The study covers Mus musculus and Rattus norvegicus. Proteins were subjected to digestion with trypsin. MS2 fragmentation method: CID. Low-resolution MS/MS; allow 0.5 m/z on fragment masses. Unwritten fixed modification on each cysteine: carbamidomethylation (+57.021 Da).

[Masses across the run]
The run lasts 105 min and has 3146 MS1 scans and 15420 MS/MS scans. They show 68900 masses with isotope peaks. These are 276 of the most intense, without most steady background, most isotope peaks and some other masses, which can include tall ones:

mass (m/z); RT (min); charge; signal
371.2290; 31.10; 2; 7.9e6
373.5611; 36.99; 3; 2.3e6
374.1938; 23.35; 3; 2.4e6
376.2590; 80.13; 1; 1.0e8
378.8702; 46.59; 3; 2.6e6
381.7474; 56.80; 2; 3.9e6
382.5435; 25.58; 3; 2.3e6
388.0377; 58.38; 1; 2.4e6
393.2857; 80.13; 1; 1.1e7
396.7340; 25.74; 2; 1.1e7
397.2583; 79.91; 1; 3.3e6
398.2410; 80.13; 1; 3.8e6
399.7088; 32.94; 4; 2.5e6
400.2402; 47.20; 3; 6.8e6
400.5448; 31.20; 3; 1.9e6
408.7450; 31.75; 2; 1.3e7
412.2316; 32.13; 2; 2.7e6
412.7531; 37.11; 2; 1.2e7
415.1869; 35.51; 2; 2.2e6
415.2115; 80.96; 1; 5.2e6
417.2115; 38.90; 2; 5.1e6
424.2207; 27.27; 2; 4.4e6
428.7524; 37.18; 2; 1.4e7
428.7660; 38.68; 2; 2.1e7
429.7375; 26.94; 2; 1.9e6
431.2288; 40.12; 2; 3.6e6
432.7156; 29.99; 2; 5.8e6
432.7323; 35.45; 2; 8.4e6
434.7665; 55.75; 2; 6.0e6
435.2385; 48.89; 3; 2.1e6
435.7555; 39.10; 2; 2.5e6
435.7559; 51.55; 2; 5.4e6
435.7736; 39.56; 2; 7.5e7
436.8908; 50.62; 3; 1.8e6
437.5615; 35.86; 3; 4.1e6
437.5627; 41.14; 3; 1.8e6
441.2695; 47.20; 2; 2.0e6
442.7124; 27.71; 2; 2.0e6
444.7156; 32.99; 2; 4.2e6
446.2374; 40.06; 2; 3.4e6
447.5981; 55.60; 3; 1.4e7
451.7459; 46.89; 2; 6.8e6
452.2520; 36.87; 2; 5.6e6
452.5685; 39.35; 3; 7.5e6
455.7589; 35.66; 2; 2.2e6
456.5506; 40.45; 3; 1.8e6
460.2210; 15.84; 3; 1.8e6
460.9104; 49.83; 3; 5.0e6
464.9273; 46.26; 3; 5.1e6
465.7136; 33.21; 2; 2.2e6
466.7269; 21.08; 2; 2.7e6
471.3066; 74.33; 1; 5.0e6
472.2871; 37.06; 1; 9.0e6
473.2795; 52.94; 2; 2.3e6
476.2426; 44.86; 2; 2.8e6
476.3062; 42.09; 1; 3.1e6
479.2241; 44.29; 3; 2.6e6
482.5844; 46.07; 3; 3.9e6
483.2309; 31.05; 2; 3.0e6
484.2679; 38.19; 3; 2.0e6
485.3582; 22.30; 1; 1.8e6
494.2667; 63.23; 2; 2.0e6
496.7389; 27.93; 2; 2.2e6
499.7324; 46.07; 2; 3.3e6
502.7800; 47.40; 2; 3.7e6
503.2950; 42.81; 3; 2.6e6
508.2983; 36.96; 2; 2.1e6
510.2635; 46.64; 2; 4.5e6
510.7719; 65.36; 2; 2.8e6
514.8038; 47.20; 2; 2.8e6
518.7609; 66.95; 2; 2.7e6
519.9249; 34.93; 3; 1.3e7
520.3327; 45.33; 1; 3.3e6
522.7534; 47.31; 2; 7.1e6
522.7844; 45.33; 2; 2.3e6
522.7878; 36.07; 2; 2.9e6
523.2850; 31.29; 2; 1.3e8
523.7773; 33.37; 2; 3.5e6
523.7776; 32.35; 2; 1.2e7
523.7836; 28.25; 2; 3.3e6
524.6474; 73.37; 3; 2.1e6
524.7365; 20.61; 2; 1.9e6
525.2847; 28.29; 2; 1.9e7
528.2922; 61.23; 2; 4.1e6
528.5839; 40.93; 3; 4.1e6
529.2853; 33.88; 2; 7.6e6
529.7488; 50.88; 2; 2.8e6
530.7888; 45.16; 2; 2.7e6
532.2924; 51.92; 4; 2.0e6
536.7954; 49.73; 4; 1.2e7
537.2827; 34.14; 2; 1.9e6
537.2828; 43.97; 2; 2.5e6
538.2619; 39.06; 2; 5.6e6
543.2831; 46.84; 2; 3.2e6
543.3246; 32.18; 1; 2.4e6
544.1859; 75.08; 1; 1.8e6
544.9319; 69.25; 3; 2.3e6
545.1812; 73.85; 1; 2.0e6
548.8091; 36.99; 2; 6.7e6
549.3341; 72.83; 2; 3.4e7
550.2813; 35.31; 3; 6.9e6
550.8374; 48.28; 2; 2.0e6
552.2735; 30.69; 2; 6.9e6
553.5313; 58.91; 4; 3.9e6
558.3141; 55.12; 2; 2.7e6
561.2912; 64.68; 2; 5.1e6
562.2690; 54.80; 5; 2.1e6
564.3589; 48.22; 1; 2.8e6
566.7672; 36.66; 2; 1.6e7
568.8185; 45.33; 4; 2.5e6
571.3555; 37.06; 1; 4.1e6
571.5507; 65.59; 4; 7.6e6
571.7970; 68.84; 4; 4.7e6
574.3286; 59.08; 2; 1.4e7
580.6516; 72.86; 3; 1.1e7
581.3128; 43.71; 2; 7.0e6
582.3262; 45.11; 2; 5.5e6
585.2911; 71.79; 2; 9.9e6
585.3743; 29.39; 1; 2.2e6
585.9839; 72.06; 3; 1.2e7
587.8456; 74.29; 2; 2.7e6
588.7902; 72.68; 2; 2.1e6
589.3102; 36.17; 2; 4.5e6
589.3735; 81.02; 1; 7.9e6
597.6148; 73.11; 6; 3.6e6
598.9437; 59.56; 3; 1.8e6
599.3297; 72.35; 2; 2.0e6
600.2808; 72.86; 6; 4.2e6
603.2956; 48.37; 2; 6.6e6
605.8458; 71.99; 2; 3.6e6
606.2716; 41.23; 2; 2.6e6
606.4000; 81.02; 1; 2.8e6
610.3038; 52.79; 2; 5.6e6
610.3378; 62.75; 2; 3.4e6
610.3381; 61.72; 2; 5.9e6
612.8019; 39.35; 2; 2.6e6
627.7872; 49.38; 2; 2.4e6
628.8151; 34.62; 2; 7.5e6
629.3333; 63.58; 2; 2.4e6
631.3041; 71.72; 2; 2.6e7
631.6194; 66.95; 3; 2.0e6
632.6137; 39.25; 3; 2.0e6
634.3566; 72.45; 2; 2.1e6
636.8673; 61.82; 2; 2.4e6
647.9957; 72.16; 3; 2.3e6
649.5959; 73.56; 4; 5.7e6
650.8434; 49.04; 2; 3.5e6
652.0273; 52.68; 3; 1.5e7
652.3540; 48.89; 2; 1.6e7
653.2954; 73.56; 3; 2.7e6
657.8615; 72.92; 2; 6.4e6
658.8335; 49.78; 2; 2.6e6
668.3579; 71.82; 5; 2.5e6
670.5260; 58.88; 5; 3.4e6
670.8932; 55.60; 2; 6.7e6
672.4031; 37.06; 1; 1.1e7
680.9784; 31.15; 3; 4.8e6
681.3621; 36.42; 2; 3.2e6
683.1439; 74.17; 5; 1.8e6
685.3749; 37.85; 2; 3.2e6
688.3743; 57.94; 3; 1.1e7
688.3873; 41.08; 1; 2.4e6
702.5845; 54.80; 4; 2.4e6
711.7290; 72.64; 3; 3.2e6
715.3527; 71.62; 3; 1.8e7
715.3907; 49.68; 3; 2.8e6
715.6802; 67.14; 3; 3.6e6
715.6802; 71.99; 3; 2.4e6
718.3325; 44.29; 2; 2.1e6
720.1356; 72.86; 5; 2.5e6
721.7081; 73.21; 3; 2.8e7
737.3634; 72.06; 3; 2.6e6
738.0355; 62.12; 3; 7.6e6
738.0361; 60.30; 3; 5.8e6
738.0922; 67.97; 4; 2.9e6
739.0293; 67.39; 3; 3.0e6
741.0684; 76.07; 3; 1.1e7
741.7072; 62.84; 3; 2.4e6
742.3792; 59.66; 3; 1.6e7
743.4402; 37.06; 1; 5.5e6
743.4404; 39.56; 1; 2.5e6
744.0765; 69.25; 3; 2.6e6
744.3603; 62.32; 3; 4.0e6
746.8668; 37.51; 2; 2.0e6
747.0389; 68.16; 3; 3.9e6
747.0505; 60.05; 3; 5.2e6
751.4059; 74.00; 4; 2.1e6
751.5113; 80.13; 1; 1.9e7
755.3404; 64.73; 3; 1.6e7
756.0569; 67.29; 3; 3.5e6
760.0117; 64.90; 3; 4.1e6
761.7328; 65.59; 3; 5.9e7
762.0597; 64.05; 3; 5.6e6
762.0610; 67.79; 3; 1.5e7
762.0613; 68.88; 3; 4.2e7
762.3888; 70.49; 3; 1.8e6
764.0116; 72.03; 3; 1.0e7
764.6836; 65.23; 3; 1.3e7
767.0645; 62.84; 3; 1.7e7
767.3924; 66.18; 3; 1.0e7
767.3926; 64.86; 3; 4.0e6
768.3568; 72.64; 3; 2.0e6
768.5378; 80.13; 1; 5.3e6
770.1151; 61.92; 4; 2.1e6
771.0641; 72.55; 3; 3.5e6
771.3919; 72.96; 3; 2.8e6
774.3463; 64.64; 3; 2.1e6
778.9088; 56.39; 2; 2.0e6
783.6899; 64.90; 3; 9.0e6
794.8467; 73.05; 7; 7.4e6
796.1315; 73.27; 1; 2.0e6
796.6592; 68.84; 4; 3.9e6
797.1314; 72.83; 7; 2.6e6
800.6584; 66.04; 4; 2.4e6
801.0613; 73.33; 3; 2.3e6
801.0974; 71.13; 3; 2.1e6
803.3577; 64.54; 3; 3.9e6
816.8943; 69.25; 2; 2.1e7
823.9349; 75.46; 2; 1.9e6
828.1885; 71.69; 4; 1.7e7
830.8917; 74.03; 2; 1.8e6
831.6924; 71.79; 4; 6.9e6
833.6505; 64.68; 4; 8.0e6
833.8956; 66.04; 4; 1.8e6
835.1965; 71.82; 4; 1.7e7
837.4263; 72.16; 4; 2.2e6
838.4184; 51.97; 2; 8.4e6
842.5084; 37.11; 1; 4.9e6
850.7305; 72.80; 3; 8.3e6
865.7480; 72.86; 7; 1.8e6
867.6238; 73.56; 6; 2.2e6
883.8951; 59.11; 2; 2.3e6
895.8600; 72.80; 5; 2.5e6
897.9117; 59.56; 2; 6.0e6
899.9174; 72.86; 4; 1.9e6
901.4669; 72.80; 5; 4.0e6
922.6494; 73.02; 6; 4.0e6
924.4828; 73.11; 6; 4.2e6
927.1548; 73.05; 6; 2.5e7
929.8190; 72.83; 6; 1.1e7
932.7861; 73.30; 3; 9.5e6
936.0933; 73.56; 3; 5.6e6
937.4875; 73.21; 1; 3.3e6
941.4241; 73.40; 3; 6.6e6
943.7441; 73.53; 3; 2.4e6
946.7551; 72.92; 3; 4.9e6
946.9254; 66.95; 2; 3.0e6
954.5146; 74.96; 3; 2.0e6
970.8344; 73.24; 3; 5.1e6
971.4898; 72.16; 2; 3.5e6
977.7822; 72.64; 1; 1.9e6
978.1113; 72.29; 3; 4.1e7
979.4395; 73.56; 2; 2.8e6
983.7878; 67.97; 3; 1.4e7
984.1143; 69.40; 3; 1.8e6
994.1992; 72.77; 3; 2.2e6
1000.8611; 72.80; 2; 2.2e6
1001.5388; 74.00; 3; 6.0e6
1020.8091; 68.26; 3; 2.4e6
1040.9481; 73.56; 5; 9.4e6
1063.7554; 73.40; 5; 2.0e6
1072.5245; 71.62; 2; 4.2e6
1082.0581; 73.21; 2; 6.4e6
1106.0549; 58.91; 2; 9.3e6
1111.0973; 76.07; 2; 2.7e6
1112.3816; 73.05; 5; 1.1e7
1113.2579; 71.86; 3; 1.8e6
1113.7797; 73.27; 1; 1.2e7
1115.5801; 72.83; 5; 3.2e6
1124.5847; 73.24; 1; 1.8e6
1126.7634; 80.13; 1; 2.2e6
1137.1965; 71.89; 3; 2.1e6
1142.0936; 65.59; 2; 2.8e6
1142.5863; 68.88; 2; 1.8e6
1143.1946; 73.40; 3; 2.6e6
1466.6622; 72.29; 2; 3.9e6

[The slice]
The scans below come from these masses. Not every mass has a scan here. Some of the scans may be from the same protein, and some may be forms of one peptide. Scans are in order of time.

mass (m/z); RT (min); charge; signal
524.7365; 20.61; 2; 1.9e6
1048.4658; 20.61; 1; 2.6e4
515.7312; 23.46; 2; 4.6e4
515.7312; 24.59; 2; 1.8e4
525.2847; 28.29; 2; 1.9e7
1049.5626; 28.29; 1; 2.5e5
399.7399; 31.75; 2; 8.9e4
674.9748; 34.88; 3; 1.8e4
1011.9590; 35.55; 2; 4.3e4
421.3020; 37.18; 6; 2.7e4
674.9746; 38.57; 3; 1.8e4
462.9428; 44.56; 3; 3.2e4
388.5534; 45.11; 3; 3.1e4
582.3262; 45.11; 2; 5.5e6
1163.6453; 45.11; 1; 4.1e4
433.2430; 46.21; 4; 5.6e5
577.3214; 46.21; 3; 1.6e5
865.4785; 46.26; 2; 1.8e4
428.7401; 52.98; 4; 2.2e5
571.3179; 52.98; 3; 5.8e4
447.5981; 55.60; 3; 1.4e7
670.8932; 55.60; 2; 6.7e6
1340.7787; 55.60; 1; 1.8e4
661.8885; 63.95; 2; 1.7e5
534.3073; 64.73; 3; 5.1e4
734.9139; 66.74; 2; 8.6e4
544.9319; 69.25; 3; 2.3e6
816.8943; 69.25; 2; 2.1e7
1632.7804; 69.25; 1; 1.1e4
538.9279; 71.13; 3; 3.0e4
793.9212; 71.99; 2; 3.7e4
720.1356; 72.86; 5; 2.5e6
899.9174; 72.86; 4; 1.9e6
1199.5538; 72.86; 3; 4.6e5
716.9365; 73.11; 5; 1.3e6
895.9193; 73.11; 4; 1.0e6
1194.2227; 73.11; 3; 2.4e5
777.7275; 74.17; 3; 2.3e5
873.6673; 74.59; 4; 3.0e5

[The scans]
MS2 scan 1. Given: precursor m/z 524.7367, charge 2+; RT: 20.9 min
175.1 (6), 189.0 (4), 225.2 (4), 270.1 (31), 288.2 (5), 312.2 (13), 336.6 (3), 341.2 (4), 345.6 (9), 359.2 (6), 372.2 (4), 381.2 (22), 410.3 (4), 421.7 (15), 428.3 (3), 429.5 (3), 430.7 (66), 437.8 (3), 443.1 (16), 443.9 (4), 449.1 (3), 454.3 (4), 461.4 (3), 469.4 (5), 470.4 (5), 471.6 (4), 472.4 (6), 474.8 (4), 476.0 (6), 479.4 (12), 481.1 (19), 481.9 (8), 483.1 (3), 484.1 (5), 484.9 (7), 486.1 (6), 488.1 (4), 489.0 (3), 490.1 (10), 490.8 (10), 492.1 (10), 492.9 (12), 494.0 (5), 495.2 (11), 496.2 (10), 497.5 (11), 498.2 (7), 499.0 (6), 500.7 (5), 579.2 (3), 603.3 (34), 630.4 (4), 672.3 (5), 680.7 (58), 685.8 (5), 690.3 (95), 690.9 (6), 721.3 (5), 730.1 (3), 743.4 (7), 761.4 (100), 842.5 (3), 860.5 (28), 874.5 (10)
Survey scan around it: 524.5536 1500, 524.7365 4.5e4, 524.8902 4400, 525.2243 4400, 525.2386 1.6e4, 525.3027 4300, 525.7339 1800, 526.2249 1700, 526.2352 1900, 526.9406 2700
Peak annotations:
mz,ion
175.1,y1
189.0,b2
270.1,b3-18
288.2,b3
312.2,y2
341.2,b4-18
345.6,y5^2+
359.2,b4
381.2,y6^2+
421.7,y7-18^2+
428.3,b5-18
430.7,y7^2+
443.1,y3
603.3,y4
672.3,y5-18
690.3,y5
743.4,y6-18
761.4,y6
842.5,y7-18
860.5,y7
874.5,b8
Sequence: STVASCMHR - 99%
Source protein: Calcium/calmodulin-dependent protein kinase type II subunit alpha (Camk2a, P11798)

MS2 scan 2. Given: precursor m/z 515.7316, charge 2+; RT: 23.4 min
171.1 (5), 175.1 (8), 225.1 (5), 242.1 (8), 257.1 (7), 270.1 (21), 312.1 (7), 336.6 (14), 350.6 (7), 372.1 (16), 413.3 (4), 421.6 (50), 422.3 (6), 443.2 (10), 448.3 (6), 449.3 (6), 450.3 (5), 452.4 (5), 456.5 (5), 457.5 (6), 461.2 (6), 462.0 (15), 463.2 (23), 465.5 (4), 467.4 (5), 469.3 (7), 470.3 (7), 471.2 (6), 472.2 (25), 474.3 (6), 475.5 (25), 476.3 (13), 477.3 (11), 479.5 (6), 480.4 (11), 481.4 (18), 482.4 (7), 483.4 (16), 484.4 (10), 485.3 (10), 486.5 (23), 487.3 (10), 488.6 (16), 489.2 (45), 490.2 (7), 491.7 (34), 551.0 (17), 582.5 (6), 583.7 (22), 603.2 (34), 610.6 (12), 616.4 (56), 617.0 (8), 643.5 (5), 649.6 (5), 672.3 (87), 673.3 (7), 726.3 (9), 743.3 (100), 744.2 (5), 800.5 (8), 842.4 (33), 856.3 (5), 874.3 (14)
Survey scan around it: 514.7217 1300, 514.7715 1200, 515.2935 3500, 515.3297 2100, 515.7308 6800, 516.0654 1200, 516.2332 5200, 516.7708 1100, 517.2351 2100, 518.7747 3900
Against scan 1, the neutral mass is about 18.01 Da lighter. Shared peaks include that scan's y1, y2, y3 and y4. Shifted by that mass, divided by the ion's charge: scan 1's b8 to 856.3, y5 to 672.3, y5^2+ to 336.6, y6 to 743.3, y6^2+ to 372.1.
Peak annotations:
mz,ion
171.1,b2-18
175.1,y1
270.1,b3-18
312.1,y2
336.6,y5^2+
372.1,y6^2+
421.6,y7^2+
443.2,y3
472.2,y8^2+
603.2,y4
672.3,y5
673.3,y5 isotope
726.3,y6-17
743.3,y6
744.2,y6 isotope
842.4,y7
856.3,b8
Sequence: STVAS(-18.01)CMHR - 90%
Source protein: Calcium/calmodulin-dependent protein kinase type II subunit alpha (Camk2a, P11798)

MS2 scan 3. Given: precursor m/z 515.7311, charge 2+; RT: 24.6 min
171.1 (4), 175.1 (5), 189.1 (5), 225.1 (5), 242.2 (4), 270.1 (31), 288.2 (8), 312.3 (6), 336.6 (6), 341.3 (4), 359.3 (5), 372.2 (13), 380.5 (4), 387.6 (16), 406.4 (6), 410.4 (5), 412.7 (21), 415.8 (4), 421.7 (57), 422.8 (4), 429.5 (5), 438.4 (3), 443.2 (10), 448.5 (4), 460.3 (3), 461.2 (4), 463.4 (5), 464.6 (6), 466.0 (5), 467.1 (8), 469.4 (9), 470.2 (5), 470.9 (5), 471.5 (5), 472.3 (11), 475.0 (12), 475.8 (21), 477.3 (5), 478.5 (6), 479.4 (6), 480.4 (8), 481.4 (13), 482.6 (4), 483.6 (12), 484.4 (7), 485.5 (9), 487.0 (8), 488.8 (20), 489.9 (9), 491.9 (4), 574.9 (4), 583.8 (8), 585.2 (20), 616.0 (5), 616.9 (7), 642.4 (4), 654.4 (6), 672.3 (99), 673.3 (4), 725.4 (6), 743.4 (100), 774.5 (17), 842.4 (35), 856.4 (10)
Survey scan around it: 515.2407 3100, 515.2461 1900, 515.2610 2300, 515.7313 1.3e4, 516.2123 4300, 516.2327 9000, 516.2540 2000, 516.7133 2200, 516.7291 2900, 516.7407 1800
Same precursor as scan 2. Shared peaks include that scan's y3, y5, y5^2+, y6, y6^2+, y7, y7^2+ and y8^2+.
Peak annotations:
mz,ion
171.1,b2-18
175.1,y1
189.1,b2
270.1,b3-18
288.2,b3
312.3,y2
336.6,y5^2+
341.3,b4-18
359.3,b4
372.2,y6^2+
412.7,y7-18^2+
421.7,y7^2+
443.2,y3
472.3,y8^2+
672.3,y5
673.3,y5 isotope
725.4,y6-18
743.4,y6
842.4,y7
856.4,b8
Sequence: STVAS(-18.01)CMHR - 85%
Source protein: Calcium/calmodulin-dependent protein kinase type II subunit alpha (Camk2a, P11798)

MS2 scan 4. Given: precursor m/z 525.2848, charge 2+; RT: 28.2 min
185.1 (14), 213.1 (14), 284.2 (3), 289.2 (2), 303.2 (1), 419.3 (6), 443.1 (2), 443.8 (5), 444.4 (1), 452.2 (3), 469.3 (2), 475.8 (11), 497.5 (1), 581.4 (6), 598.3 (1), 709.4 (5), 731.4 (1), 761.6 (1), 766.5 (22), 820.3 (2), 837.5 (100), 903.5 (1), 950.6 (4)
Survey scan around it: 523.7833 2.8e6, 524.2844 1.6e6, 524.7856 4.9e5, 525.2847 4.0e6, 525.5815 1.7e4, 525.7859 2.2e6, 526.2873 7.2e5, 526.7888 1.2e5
Peak annotations:
mz,ion
185.1,a2
213.1,b2
284.2,b3
289.2,y3
419.3,y8^2+
469.3,b5
475.8,y9^2+
709.4,y6
766.5,y7
837.5,y8
903.5,b9
950.6,y9
Sequence: VLAGQEYAAK - 99%
Source protein: Calcium/calmodulin-dependent protein kinase type II subunit alpha (Camk2a, P11798)

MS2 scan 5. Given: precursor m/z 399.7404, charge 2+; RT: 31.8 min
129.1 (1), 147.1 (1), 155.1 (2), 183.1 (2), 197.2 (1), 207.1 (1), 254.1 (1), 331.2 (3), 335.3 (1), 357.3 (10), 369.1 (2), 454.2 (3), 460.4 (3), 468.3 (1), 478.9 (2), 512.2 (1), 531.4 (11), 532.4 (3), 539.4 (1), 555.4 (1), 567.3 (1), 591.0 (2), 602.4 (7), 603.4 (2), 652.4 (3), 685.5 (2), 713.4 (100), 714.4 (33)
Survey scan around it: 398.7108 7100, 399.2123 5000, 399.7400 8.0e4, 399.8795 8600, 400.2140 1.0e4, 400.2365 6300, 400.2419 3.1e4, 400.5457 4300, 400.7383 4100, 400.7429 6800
Peak annotations:
mz,ion
331.2,y3
460.4,y4
468.3,b5
531.4,y5
532.4,y5 isotope
539.4,b6
602.4,y6
603.4,y6 isotope
652.4,b7
Sequence: IT(-18.01)AAEALK - 40%
Source protein: Calcium/calmodulin-dependent protein kinase type II subunit alpha (Camk2a, P11798), if the peptide is right

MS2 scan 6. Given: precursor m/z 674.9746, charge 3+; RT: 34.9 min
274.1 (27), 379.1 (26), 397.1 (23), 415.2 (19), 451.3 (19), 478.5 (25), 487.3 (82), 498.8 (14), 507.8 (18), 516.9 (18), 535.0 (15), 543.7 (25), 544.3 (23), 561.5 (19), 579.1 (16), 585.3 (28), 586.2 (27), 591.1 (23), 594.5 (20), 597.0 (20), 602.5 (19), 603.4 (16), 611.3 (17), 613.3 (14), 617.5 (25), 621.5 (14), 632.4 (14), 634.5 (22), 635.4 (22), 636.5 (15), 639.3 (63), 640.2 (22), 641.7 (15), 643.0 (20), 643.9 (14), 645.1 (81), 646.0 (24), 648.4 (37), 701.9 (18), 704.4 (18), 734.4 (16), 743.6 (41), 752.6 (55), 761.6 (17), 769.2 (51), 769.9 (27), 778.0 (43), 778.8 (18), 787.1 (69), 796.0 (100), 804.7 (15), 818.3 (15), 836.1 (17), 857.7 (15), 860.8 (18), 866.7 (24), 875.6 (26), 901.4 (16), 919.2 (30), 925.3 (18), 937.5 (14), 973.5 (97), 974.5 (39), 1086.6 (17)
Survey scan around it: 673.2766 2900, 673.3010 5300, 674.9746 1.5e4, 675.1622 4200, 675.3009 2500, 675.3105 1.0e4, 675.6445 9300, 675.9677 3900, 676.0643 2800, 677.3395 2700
Peak annotations:
mz,ion
274.1,y2
415.2,b4-18
487.3,y8^2+
516.9,b10-18^2+
543.7,y9^2+
594.5,y10^2+
645.1,y11^2+
701.9,y12^2+
752.6,y13^2+
796.0,y14^2+
818.3,b8-18
860.8,y15^2+
875.6,b16^2+
925.3,b17^2+
937.5,b9
973.5,y8
974.5,y8 isotope
1086.6,y9
Sequence: ESSESTNTTIEDEDT(-18.01)KVR - 25% / ESSESTNTTIE(-18.01)DEDTKVR - 15% / ESSESTNTTIEDE(-18.01)DTKVR - 15% / ESSESTNTTIED(-18.01)EDTKVR - 10%
The doubt is over which residue is modified.
Source protein: Calcium/calmodulin-dependent protein kinase type II subunit alpha (Camk2a, P11798), if the peptide is right

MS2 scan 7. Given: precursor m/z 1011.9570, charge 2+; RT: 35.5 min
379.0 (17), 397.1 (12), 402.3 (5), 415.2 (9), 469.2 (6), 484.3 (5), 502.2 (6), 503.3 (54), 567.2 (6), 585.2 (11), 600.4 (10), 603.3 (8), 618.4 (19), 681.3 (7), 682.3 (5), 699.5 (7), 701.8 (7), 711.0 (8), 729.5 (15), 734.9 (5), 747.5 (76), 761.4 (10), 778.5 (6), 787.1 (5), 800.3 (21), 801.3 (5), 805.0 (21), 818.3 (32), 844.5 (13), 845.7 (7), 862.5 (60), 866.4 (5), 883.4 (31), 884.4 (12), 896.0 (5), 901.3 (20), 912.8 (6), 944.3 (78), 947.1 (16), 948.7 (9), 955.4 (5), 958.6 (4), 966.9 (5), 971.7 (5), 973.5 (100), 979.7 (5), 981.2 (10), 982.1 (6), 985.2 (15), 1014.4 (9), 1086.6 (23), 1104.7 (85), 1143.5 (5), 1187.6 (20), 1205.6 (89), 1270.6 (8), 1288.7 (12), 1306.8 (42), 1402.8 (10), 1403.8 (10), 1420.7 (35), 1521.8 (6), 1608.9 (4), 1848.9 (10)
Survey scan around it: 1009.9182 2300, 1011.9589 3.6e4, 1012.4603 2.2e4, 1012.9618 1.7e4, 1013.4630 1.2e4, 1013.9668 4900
Peak annotations:
mz,ion
397.1,b4-18
402.3,y3
415.2,b4
484.3,b5-18
502.2,b5
503.3,y4
585.2,b6-18
600.4,y5-18
603.3,b6
618.4,y5
711.0,y12^2+
729.5,y6-18
747.5,y6
761.4,y13^2+
800.3,b8-18
805.0,y14^2+
818.3,b8
844.5,y7-18
862.5,y7
901.3,b9-18
973.5,y8-18
1014.4,b10-18
1086.6,y9-18
1104.7,y9
1143.5,b11-18
1187.6,y10-18
1205.6,y10
1288.7,y11-18
1306.8,y11
1402.8,y12-18
1403.8,y12-18 isotope
1420.7,y12
1521.8,y13
1608.9,y14
1848.9,b17
Sequence: ES(-18.01)SESTNTTIEDEDTKVR - 60% / ESSE(-18.01)STNTTIEDEDTKVR - 10% / E(-18.01)SSESTNTTIEDEDTKVR - 10% / ESS(-18.01)ESTNTTIEDEDTKVR - 5%
The doubt is over which residue is modified.
Source protein: Calcium/calmodulin-dependent protein kinase type II subunit alpha (Camk2a, P11798)

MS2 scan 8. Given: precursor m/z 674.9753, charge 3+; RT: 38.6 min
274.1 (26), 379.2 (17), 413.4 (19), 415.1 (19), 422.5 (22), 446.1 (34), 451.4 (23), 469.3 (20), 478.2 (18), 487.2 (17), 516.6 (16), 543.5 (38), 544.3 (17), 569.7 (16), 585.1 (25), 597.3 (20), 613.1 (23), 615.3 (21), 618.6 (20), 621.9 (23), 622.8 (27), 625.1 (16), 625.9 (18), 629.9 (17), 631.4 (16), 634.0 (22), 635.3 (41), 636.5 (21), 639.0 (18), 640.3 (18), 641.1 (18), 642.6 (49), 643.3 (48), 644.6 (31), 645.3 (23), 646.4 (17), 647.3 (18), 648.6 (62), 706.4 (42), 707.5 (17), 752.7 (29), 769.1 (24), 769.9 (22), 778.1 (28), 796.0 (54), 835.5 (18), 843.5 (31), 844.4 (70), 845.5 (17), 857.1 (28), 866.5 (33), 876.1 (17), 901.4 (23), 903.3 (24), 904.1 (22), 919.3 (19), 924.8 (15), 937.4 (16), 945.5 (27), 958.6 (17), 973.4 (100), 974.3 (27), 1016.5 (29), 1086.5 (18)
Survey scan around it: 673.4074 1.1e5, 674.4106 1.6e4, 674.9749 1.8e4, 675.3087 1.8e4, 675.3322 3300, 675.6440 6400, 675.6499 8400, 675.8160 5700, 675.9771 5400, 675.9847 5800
Peak annotations:
mz,ion
274.1,y2
415.1,b4-18
469.3,b9^2+
543.5,y9^2+
644.6,y11^2+
796.0,y14^2+
844.4,y7
845.5,y7 isotope
866.5,b16-18^2+
924.8,b17^2+
937.4,b9
973.4,y8
974.3,y8 isotope
1086.5,y9
Sequence: ESSESTNTTIEDE(-18.01)DTKVR - 30% / ESSESTNTTIED(-18.01)EDTKVR - 25% / ESSESTNTTIEDEDT(-18.01)KVR - 20% / ESSESTNTTIEDED(-18.01)TKVR - 10%
The doubt is over which residue is modified.
Source protein: Calcium/calmodulin-dependent protein kinase type II subunit alpha (Camk2a, P11798)

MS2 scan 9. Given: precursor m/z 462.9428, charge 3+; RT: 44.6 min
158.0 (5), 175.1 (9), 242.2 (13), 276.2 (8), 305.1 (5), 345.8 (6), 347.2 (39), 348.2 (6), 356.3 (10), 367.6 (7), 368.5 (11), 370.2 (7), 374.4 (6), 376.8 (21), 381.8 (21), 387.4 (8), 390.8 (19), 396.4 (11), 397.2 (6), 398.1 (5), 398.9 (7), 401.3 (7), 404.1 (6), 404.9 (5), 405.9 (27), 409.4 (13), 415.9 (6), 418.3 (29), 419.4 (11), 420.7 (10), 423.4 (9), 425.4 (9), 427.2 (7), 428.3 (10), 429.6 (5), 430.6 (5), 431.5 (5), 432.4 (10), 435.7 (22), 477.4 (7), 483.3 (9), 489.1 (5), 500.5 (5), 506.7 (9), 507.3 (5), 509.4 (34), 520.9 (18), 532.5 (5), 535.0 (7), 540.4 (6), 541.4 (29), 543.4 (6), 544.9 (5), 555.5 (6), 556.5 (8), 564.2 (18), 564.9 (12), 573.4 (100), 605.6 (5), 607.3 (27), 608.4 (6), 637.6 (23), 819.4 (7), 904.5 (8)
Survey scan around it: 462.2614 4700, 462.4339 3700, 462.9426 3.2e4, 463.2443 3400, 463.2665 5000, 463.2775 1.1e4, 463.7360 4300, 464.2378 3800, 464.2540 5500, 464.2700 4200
Peak annotations:
mz,ion
158.0,y1-17
175.1,y1
242.2,b2
276.2,y2
345.8,y6^2+
347.2,y3
370.2,b4
381.8,b8-18^2+
390.8,b8^2+
396.4,y7^2+
425.4,y12^3+
483.3,b5
509.4,y9^2+
520.9,b10^2+
544.9,y10^2+
556.5,b11^2+
573.4,y11^2+
607.3,y5
608.4,y5 isotope
637.6,y12^2+
904.5,y8
Sequence: LKGAILTT(-18.01)M(+15.99)LATR - 65% / LKGAILT(-18.01)TM(+15.99)LATR - 20%
The doubt is over which residue is modified.
Source protein: Calcium/calmodulin-dependent protein kinase type II subunit alpha (Camk2a, P11798) (or a close relative)

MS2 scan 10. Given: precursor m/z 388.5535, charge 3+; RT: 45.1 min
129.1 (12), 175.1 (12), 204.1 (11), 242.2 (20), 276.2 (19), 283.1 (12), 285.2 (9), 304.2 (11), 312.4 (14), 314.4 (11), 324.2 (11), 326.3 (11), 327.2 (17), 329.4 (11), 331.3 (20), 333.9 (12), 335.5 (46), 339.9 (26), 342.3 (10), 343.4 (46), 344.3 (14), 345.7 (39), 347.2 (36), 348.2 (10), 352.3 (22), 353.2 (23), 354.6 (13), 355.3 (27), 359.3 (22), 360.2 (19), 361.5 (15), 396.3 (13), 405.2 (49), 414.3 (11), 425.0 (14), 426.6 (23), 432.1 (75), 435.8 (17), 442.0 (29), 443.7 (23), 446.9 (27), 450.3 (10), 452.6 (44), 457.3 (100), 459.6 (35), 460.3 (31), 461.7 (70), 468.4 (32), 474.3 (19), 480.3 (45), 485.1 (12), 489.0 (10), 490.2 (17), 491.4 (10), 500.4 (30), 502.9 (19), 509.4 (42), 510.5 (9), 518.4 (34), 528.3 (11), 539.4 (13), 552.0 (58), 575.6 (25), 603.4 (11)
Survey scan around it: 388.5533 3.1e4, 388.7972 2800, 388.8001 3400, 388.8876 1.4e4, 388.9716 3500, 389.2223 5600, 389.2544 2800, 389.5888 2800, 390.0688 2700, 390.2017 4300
Peak annotations:
mz,ion
129.1,b2
175.1,y1
242.2,b3
276.2,y2
304.2,y5^2+
347.2,y3
355.3,b4
405.2,y7^2+
460.3,y4
461.7,y8^2+
518.4,y9^2+
Sequence: GAILTTM(+15.99)LATR - 99%
Source protein: Calcium/calmodulin-dependent protein kinase type II subunit alpha (Camk2a, P11798) (or a close relative)

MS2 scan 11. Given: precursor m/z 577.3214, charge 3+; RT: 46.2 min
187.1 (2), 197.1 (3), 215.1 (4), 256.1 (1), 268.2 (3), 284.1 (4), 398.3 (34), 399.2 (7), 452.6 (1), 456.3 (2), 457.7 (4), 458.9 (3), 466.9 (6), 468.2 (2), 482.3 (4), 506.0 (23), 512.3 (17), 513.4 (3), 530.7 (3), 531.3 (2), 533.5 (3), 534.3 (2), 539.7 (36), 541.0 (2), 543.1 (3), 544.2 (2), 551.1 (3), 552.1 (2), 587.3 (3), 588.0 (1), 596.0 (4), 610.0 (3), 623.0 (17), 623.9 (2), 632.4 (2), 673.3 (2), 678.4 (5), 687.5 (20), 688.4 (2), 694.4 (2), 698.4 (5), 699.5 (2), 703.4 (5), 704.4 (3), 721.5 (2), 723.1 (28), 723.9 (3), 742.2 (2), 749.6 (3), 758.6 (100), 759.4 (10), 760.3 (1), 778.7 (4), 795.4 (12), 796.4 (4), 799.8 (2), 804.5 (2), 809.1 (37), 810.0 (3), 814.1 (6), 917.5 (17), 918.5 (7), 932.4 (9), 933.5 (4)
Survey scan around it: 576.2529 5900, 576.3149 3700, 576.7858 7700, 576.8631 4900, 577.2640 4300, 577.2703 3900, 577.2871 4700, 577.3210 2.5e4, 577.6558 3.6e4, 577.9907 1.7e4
Peak annotations:
mz,ion
187.1,a2
197.1,b2-18
215.1,b2
268.2,b3-18
398.3,y6^2+
466.9,y7^2+
506.0,y13^3+
512.3,y4
513.4,y4 isotope
539.7,y14^3+
587.3,y9^2+
610.0,b11^2+
623.0,y10^2+
687.5,y11^2+
698.4,y5
699.5,y5 isotope
723.1,y12^2+
758.6,y13^2+
795.4,y6
796.4,y6 isotope
809.1,y14^2+
917.5,b9-18
932.4,y7
933.5,y7 isotope
Sequence: ITAAEALKHPWISHR - 99%
Source protein: Calcium/calmodulin-dependent protein kinase type II subunit alpha (Camk2a, P11798)

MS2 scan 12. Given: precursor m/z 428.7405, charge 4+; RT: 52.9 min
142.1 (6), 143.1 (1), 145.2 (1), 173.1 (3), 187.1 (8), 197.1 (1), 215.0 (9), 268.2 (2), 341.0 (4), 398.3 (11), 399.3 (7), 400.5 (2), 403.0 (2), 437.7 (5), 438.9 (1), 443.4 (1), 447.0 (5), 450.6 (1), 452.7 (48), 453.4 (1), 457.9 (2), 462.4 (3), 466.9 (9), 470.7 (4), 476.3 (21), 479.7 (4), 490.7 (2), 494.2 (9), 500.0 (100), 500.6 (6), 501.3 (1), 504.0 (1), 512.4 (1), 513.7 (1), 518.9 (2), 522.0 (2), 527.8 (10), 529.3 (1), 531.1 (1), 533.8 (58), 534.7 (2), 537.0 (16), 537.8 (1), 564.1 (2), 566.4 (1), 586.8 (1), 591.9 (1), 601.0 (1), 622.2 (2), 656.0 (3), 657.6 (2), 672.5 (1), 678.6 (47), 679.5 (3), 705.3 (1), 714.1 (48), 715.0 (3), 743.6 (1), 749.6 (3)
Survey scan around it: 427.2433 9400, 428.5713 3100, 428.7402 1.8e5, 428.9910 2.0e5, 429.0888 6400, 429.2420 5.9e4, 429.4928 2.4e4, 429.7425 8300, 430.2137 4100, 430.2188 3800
Relative to scan 11, this peptide measures about 18.01 Da lighter. Shared peaks include scan 11's b2, y6^2+ and y7^2+. Moved by the same mass, divided by the ion's charge: that scan's y11^2+ to 678.6, y12^2+ to 714.1, y13^2+ to 749.6, y13^3+ to 500.0, y14^3+ to 533.8.
Peak annotations:
mz,ion
187.1,a2
215.0,b2
398.3,y6^2+
452.7,y11^3+
466.9,y7^2+
476.3,y12^3+
494.2,y4-18 or y13-18^3+
500.0,y13^3+
527.8,y14-18^3+
533.8,y14^3+
657.6,b12^2+
678.6,y11^2+
714.1,y12^2+
749.6,y13^2+
Sequence: ITAAE(-18.01)ALKHPWISHR - 85%
Source protein: Calcium/calmodulin-dependent protein kinase type II subunit alpha (Camk2a, P11798)

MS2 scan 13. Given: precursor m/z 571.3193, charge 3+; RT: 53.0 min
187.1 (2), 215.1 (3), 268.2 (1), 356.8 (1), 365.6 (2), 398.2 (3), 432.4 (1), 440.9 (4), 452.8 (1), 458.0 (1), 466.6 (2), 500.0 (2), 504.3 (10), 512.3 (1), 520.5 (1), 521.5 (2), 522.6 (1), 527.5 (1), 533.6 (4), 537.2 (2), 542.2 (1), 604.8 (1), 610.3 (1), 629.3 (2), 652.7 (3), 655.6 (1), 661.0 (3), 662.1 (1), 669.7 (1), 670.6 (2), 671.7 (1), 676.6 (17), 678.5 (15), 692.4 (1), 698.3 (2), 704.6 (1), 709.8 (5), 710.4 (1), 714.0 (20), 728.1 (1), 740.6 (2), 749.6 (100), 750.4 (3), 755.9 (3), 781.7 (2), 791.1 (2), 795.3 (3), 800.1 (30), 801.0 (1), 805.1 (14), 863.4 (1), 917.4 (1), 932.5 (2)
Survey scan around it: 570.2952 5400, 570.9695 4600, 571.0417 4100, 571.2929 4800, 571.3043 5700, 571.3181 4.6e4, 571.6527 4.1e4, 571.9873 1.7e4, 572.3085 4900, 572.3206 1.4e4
Same neutral mass as scan 12, in a different charge state and at about the same time. Recurring here: scan 12's b2, y6^2+, y11^2+, y12^2+, y13^2+ and y14^3+.
Peak annotations:
mz,ion
215.1,b2
398.2,y6^2+
533.6,y14^3+
678.5,y11^2+
714.0,y12^2+
749.6,y13^2+
791.1,y14-18^2+
795.3,y6
800.1,y14^2+
Sequence: ITAAE(-18.01)ALKHPWISHR - 85%
Source protein: Calcium/calmodulin-dependent protein kinase type II subunit alpha (Camk2a, P11798)

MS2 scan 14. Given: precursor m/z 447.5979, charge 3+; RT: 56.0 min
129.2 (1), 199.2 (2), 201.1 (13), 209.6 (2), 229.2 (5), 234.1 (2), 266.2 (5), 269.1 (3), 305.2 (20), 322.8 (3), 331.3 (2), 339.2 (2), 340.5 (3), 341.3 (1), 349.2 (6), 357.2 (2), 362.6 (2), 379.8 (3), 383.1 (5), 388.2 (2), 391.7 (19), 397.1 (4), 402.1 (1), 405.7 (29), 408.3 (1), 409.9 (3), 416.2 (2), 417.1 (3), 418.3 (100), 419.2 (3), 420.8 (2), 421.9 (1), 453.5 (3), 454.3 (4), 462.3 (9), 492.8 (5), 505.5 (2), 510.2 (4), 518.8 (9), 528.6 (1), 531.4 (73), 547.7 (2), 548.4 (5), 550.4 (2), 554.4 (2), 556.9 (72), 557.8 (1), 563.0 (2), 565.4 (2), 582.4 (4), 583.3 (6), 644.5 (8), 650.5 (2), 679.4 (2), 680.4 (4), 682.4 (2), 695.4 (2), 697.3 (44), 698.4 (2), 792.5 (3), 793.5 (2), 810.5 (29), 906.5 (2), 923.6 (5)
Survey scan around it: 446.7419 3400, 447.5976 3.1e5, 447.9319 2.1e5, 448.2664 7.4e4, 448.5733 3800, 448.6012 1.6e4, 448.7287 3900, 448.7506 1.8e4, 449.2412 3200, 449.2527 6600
Peak annotations:
mz,ion
201.1,a2
229.2,b2
234.1,y2
266.2,y5^2+
305.2,y3
322.8,y6^2+
349.2,b6^2+
357.2,b3
379.8,y7^2+
405.7,b7^2+
418.3,y4
419.2,y4 isotope
454.3,b4
462.3,b8^2+
492.8,y9^2+
518.8,b9^2+
531.4,y5
556.9,y10^2+
583.3,b5
644.5,y6
680.4,b6-17
697.3,b6
698.4,b6 isotope
792.5,b7-18
810.5,b7
923.6,b8
Sequence: DLKPENLLLASK - 99%
Source protein: Calcium/calmodulin-dependent protein kinase type II subunit alpha (Camk2a, P11798) (or a close relative)

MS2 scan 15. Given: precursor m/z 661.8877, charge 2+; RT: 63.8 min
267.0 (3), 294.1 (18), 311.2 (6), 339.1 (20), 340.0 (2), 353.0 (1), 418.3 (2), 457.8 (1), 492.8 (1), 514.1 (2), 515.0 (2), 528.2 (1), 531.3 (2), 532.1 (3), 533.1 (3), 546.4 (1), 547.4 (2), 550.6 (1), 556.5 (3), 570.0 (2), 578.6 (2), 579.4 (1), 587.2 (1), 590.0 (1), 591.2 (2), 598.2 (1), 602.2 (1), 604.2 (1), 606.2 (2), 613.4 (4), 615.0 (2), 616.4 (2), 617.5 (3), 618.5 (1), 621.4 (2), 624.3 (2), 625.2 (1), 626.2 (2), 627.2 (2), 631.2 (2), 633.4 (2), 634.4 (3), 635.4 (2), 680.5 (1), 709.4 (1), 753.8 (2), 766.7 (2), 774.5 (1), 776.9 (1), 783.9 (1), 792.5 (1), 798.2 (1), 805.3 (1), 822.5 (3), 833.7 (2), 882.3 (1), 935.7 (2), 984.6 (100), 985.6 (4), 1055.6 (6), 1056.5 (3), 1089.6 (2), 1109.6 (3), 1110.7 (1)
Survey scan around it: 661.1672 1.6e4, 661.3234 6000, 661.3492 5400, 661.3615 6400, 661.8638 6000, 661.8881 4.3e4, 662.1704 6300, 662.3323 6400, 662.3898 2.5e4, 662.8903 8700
Peak annotations:
mz,ion
311.2,a3
339.1,b3
547.4,b5-18
613.4,y11^2+
984.6,y9
985.6,y9 isotope
Sequence: D(-18.01)LKPENLLLASK - 90%
Source protein: Calcium/calmodulin-dependent protein kinase type II subunit alpha (Camk2a, P11798) (or a close relative)

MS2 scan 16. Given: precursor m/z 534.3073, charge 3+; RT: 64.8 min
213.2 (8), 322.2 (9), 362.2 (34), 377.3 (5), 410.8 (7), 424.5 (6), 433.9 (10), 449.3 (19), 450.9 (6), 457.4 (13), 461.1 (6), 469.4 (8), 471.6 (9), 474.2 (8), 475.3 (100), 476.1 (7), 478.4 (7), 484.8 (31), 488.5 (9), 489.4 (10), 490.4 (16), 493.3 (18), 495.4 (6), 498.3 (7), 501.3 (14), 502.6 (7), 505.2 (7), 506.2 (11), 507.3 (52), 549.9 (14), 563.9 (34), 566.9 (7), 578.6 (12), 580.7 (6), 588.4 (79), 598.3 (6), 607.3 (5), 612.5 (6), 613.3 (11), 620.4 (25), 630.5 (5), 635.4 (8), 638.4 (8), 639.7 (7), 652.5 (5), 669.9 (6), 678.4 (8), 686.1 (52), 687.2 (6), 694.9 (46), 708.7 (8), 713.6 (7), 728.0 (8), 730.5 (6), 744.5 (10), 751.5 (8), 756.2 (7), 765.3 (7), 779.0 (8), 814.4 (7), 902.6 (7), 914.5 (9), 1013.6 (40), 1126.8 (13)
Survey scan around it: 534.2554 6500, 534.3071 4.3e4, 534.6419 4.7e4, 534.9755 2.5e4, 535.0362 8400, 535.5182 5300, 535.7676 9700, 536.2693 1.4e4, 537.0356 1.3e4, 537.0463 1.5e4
Peak annotations:
mz,ion
213.2,b2
362.2,y3
469.4,b5
475.3,y4
498.3,b10-18^2+
501.3,y14^3+
507.3,b10^2+
563.9,b11^2+
566.9,y10^2+
588.4,y5
620.4,b12^2+
686.1,y13-18^2+
694.9,y13^2+
728.0,b14^2+
751.5,y14^2+
814.4,b8
1013.6,b10
Sequence: VLAGQE(-18.01)YAAKIINTK - 40%
Source protein: Calcium/calmodulin-dependent protein kinase type II subunit alpha (Camk2a, P11798), if the peptide is right

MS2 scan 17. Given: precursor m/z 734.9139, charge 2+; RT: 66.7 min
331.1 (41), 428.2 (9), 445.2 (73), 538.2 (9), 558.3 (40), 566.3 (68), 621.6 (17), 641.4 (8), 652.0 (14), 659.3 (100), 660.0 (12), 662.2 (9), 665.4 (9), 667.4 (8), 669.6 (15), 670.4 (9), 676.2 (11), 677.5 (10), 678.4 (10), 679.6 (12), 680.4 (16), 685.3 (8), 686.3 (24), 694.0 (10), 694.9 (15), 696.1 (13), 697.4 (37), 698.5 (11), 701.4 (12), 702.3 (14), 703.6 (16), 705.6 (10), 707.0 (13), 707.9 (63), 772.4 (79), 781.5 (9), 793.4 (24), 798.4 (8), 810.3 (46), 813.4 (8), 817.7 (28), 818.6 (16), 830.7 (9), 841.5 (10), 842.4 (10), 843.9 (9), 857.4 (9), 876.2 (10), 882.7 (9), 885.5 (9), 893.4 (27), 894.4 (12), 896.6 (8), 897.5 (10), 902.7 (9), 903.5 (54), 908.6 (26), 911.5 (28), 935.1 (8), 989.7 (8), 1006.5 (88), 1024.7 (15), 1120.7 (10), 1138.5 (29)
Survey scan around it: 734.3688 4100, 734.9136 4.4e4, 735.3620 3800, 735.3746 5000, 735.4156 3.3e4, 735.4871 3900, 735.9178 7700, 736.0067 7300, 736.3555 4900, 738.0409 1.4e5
Peak annotations:
mz,ion
331.1,y3
428.2,y4-17
445.2,y4
538.2,a5
558.3,y5
566.3,b5
659.3,y6
686.3,y12^2+
697.4,b6
698.5,b6 isotope
772.4,y7
793.4,b7-17
810.3,b7
893.4,b8-18
903.5,y8
911.5,b8
1006.5,b9-18
1138.5,b10
Sequence: D(-18.01)LINKMLTINPSK - 35%
Source protein: Calcium/calmodulin-dependent protein kinase type II subunit alpha (Camk2a, P11798), if the peptide is right

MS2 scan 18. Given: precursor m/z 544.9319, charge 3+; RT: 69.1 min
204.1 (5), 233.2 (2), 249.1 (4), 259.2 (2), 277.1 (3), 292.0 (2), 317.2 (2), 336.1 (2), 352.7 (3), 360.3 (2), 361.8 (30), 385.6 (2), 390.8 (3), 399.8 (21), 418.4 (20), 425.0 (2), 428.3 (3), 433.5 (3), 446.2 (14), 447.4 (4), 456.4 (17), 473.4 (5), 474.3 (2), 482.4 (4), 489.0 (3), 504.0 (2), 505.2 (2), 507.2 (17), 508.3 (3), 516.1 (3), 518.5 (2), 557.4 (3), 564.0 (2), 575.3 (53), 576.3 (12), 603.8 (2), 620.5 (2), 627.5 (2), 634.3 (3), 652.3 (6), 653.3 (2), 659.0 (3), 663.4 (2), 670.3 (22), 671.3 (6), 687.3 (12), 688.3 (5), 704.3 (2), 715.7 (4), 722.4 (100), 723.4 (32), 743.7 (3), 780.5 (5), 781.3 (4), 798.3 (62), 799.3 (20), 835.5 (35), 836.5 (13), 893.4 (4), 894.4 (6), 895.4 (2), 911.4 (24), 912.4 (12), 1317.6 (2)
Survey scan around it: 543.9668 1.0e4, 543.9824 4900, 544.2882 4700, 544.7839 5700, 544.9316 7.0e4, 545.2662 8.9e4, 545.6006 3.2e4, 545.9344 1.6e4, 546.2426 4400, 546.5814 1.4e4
Peak annotations:
mz,ion
204.1,y2
249.1,b2
317.2,y3
352.7,y6-18^2+
361.8,y6^2+
390.8,b6-18^2+
399.8,b6^2+
418.4,y7^2+
428.3,y4-18
446.2,y4
447.4,y4 isotope
456.4,b7^2+
473.4,y8-18^2+
482.4,y8^2+
507.2,b4
508.3,b4 isotope
557.4,y5-18
564.0,y9^2+
575.3,y5
576.3,y5 isotope
652.3,b5-18
653.3,b5-18 isotope
659.0,b10^2+
670.3,b5
671.3,b5 isotope
722.4,y6
723.4,y6 isotope
798.3,b6
799.3,b6 isotope
835.5,y7
836.5,y7 isotope
893.4,b7-18
894.4,b7-17
895.4,b7-17 isotope
911.4,b7
912.4,b7 isotope
Sequence: FTEEYQLFEELGK - 99%
Source protein: Calcium/calmodulin-dependent protein kinase type II subunit alpha (Camk2a, P11798)

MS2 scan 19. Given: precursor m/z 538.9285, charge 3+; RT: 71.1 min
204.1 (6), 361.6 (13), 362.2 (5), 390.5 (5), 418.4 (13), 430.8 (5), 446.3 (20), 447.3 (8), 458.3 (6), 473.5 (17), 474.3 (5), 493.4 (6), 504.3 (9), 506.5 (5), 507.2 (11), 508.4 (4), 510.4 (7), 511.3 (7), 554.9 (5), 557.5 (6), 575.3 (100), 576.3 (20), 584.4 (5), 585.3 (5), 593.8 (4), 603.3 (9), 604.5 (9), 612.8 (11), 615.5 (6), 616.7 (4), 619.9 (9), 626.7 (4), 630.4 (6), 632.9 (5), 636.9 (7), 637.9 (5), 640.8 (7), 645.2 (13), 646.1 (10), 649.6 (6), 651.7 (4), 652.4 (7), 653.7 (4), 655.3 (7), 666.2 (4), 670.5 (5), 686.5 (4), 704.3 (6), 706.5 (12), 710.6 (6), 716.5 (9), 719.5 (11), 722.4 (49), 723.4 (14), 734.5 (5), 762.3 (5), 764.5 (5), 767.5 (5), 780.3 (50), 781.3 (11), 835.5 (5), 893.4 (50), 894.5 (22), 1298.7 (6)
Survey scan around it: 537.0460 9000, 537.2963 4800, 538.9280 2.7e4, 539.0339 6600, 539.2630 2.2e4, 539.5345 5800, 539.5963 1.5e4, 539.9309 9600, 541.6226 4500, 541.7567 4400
Peak annotations: nothing assigned
Sequence: no peptide assigned

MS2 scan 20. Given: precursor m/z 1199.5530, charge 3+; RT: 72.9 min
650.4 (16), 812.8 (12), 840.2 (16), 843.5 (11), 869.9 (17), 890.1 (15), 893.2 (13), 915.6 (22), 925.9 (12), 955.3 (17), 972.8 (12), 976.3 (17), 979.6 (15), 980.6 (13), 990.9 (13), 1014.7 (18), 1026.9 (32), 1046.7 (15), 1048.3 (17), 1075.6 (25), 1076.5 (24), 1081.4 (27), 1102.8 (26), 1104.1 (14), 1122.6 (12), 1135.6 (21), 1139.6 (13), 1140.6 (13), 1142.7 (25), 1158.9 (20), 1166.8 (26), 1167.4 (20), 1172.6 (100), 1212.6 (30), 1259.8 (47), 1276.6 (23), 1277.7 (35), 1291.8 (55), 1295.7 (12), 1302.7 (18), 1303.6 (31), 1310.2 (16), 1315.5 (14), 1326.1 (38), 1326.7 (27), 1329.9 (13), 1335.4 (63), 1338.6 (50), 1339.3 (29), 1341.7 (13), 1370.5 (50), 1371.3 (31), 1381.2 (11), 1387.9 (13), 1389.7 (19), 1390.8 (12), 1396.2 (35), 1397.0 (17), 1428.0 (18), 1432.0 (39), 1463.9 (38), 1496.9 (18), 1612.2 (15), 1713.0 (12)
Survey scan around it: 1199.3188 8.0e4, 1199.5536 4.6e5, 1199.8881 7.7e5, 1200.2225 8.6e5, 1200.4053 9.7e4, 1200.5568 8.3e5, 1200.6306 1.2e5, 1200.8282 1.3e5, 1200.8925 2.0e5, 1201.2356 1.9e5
Peak annotations:
mz,ion
955.3,b16^2+
979.6,y8
1122.6,y9-17
1139.6,y9
1142.7,y19^2+
1276.6,y10
1370.5,y23^2+
1389.7,y11
1390.8,y11 isotope
1428.0,y24^2+
Sequence: EYYSEADASHCIQQILEAVLHCHQM(+15.99)GVVHR - 90%
Source protein: Calcium/calmodulin-dependent protein kinase type II subunit alpha (Camk2a, P11798) (or a close relative)

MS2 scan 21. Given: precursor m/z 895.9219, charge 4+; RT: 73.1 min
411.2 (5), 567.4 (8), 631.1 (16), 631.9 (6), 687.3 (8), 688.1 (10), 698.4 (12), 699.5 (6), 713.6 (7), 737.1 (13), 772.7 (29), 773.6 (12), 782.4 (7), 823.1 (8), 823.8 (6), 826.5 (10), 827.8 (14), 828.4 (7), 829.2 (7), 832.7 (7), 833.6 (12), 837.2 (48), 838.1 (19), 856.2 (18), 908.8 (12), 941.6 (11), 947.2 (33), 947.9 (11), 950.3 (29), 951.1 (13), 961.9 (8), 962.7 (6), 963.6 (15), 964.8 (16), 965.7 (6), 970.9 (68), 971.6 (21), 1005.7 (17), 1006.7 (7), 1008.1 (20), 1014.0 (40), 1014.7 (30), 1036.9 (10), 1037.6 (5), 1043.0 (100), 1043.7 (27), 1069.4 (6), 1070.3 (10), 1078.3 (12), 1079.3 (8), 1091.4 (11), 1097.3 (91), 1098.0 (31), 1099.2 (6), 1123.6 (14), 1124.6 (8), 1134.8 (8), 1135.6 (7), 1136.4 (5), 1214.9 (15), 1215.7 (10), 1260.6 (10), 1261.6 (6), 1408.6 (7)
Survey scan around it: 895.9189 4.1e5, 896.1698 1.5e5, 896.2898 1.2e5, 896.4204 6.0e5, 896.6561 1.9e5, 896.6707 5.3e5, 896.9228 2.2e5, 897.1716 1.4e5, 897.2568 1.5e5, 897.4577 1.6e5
Against scan 20, the neutral mass is about 15.98 Da lighter. Shifted by that mass, divided by the ion's charge: scan 20's y8 to 963.6, y9 to 1123.6, y10 to 1260.6, y19^2+ to 1134.8.
Peak annotations:
mz,ion
411.2,y3
567.4,y5
631.1,y10^2+
687.3,y11^2+
698.4,y6
699.5,y6 isotope
737.1,y12^2+
772.7,y13^2+
826.5,y7
837.2,y14^2+
908.8,y23^3+
947.2,y24^3+
950.3,y16^2+
961.9,b24^3+
963.6,y8
970.9,y25^3+
1014.0,y17^2+
1043.0,y27^3+
1078.3,y18^2+
1097.3,y28^3+
1123.6,y9
1124.6,y9 isotope
1134.8,y19^2+
1214.9,y20^2+
1260.6,y10
1261.6,y10 isotope
1408.6,b12-18
Sequence: EYYSEADASHCIQQILEAVLHCHQMGVVHR - 99%
Source protein: Calcium/calmodulin-dependent protein kinase type II subunit alpha (Camk2a, P11798) (or a close relative)

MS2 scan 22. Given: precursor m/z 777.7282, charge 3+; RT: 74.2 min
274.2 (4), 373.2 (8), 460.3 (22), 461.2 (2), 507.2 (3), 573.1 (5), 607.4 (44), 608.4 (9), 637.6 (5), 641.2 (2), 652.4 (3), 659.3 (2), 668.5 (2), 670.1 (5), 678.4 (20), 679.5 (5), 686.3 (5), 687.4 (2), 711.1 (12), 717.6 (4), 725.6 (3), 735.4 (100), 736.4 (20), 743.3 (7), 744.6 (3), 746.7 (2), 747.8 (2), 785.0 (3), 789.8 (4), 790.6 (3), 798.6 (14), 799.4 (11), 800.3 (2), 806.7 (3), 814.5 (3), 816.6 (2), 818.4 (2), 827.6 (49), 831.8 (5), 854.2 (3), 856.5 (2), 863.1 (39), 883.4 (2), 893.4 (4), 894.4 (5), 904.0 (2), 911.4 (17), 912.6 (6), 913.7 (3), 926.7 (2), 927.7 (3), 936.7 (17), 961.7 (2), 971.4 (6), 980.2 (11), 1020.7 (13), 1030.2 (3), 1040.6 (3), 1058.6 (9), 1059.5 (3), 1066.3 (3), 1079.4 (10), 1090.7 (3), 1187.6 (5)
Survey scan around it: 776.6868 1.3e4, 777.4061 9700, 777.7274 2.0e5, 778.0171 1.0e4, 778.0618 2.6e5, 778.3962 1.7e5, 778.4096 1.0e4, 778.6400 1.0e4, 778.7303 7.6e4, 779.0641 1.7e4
Peak annotations:
mz,ion
274.2,y2
373.2,y3
460.3,y4
461.2,y4 isotope
507.2,b4
573.1,y11^2+
607.4,y5
608.4,y5 isotope
637.6,y12^2+
678.4,y6
679.5,y6 isotope
711.1,y13^2+
735.4,y7
736.4,y7 isotope
827.6,b14^2+
863.1,b15^2+
883.4,a7
893.4,b7-18
894.4,b7-17
911.4,b7
936.7,b16^2+
980.2,b17^2+
1020.7,b18-18^2+
1040.6,b8-18
1058.6,b8
1059.5,b8 isotope
1079.4,b19^2+
1187.6,b9
Sequence: FTEEYQLFEE(-18.01)LGKGAFSVVR - 35%
Source protein: Calcium/calmodulin-dependent protein kinase type II subunit alpha (Camk2a, P11798), if the peptide is right

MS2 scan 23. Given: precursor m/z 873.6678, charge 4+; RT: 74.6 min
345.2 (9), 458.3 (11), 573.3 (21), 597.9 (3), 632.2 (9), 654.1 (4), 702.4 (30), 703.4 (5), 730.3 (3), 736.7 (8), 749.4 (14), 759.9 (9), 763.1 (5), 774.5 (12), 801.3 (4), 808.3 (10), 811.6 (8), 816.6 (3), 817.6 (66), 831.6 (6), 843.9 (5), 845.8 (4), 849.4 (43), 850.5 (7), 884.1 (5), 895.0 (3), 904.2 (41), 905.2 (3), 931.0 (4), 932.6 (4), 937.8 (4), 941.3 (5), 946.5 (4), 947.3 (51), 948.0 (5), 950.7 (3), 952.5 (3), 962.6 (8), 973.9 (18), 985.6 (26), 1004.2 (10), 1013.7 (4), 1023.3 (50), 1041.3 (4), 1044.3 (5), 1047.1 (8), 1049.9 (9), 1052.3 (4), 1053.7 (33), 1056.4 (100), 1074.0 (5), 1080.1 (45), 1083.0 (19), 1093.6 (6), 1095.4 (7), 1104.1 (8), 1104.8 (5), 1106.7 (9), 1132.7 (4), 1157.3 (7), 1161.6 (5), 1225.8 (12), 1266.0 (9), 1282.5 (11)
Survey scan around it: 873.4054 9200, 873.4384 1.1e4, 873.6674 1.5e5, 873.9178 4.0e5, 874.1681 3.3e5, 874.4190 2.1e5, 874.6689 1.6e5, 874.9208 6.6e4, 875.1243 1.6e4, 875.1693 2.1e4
Peak annotations: nothing assigned
Sequence: no peptide assigned

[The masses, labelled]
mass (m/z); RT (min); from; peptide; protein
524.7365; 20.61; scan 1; STVASCMHR; Camk2a
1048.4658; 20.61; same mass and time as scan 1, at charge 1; STVASCMHR; Camk2a
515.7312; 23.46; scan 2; STVAS(-18.01)CMHR; Camk2a
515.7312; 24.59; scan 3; STVAS(-18.01)CMHR; Camk2a
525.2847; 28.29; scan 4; VLAGQEYAAK; Camk2a
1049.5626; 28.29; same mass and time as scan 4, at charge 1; VLAGQEYAAK; Camk2a
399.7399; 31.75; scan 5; IT(-18.01)AAEALK (only a guess); Camk2a, if the peptide is right
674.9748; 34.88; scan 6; ESSESTNTTIEDEDT(-18.01)KVR (only a guess); Camk2a, if the peptide is right
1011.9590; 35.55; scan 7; ES(-18.01)SESTNTTIEDEDTKVR (site uncertain); Camk2a
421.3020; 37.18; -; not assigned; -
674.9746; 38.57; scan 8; ESSESTNTTIEDE(-18.01)DTKVR (site uncertain); Camk2a
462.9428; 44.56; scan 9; LKGAILTT(-18.01)M(+15.99)LATR (site uncertain); Camk2a (or a close relative)
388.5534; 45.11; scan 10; GAILTTM(+15.99)LATR; Camk2a (or a close relative)
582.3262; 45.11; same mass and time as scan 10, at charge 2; GAILTTM(+15.99)LATR; Camk2a (or a close relative)
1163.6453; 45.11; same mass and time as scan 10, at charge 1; GAILTTM(+15.99)LATR; Camk2a (or a close relative)
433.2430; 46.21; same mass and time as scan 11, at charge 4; ITAAEALKHPWISHR; Camk2a
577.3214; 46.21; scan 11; ITAAEALKHPWISHR; Camk2a
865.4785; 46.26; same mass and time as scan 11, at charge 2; ITAAEALKHPWISHR; Camk2a
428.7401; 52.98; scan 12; ITAAE(-18.01)ALKHPWISHR; Camk2a
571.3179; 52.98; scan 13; ITAAE(-18.01)ALKHPWISHR; Camk2a
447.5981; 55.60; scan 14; DLKPENLLLASK; Camk2a (or a close relative)
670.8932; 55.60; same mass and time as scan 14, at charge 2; DLKPENLLLASK; Camk2a (or a close relative)
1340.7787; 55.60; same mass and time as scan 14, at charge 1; DLKPENLLLASK; Camk2a (or a close relative)
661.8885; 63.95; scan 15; D(-18.01)LKPENLLLASK; Camk2a (or a close relative)
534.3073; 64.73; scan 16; VLAGQE(-18.01)YAAKIINTK (only a guess); Camk2a, if the peptide is right
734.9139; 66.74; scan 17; D(-18.01)LINKMLTINPSK (only a guess); Camk2a, if the peptide is right
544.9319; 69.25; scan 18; FTEEYQLFEELGK; Camk2a
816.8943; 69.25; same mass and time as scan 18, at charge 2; FTEEYQLFEELGK; Camk2a
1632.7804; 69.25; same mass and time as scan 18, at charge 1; FTEEYQLFEELGK; Camk2a
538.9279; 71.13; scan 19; not assigned; -
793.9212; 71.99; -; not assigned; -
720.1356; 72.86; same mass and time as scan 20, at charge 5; EYYSEADASHCIQQILEAVLHCHQM(+15.99)GVVHR; Camk2a (or a close relative)
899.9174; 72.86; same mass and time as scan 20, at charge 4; EYYSEADASHCIQQILEAVLHCHQM(+15.99)GVVHR; Camk2a (or a close relative)
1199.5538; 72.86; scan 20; EYYSEADASHCIQQILEAVLHCHQM(+15.99)GVVHR; Camk2a (or a close relative)
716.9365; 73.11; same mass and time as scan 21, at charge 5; EYYSEADASHCIQQILEAVLHCHQMGVVHR; Camk2a (or a close relative)
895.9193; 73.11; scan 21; EYYSEADASHCIQQILEAVLHCHQMGVVHR; Camk2a (or a close relative)
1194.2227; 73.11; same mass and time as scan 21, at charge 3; EYYSEADASHCIQQILEAVLHCHQMGVVHR; Camk2a (or a close relative)
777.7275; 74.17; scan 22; FTEEYQLFEE(-18.01)LGKGAFSVVR (only a guess); Camk2a, if the peptide is right
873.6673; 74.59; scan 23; not assigned; -

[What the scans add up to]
- Scans 1, 2, 3, 4, 7, 8, 9, 10, 11, 12, 13, 14, 15, 18, 20 and 21: 9 peptides of Calcium/calmodulin-dependent protein kinase type II subunit alpha (Camk2a, P11798). These scans cover residues 9-21, 33-42, 105-146, 260-283, 299-311 and 329-346 of its 478 residues. 4 of the peptides could also come from a close relative. Scans 5, 6, 16, 17 and 22 may belong here too.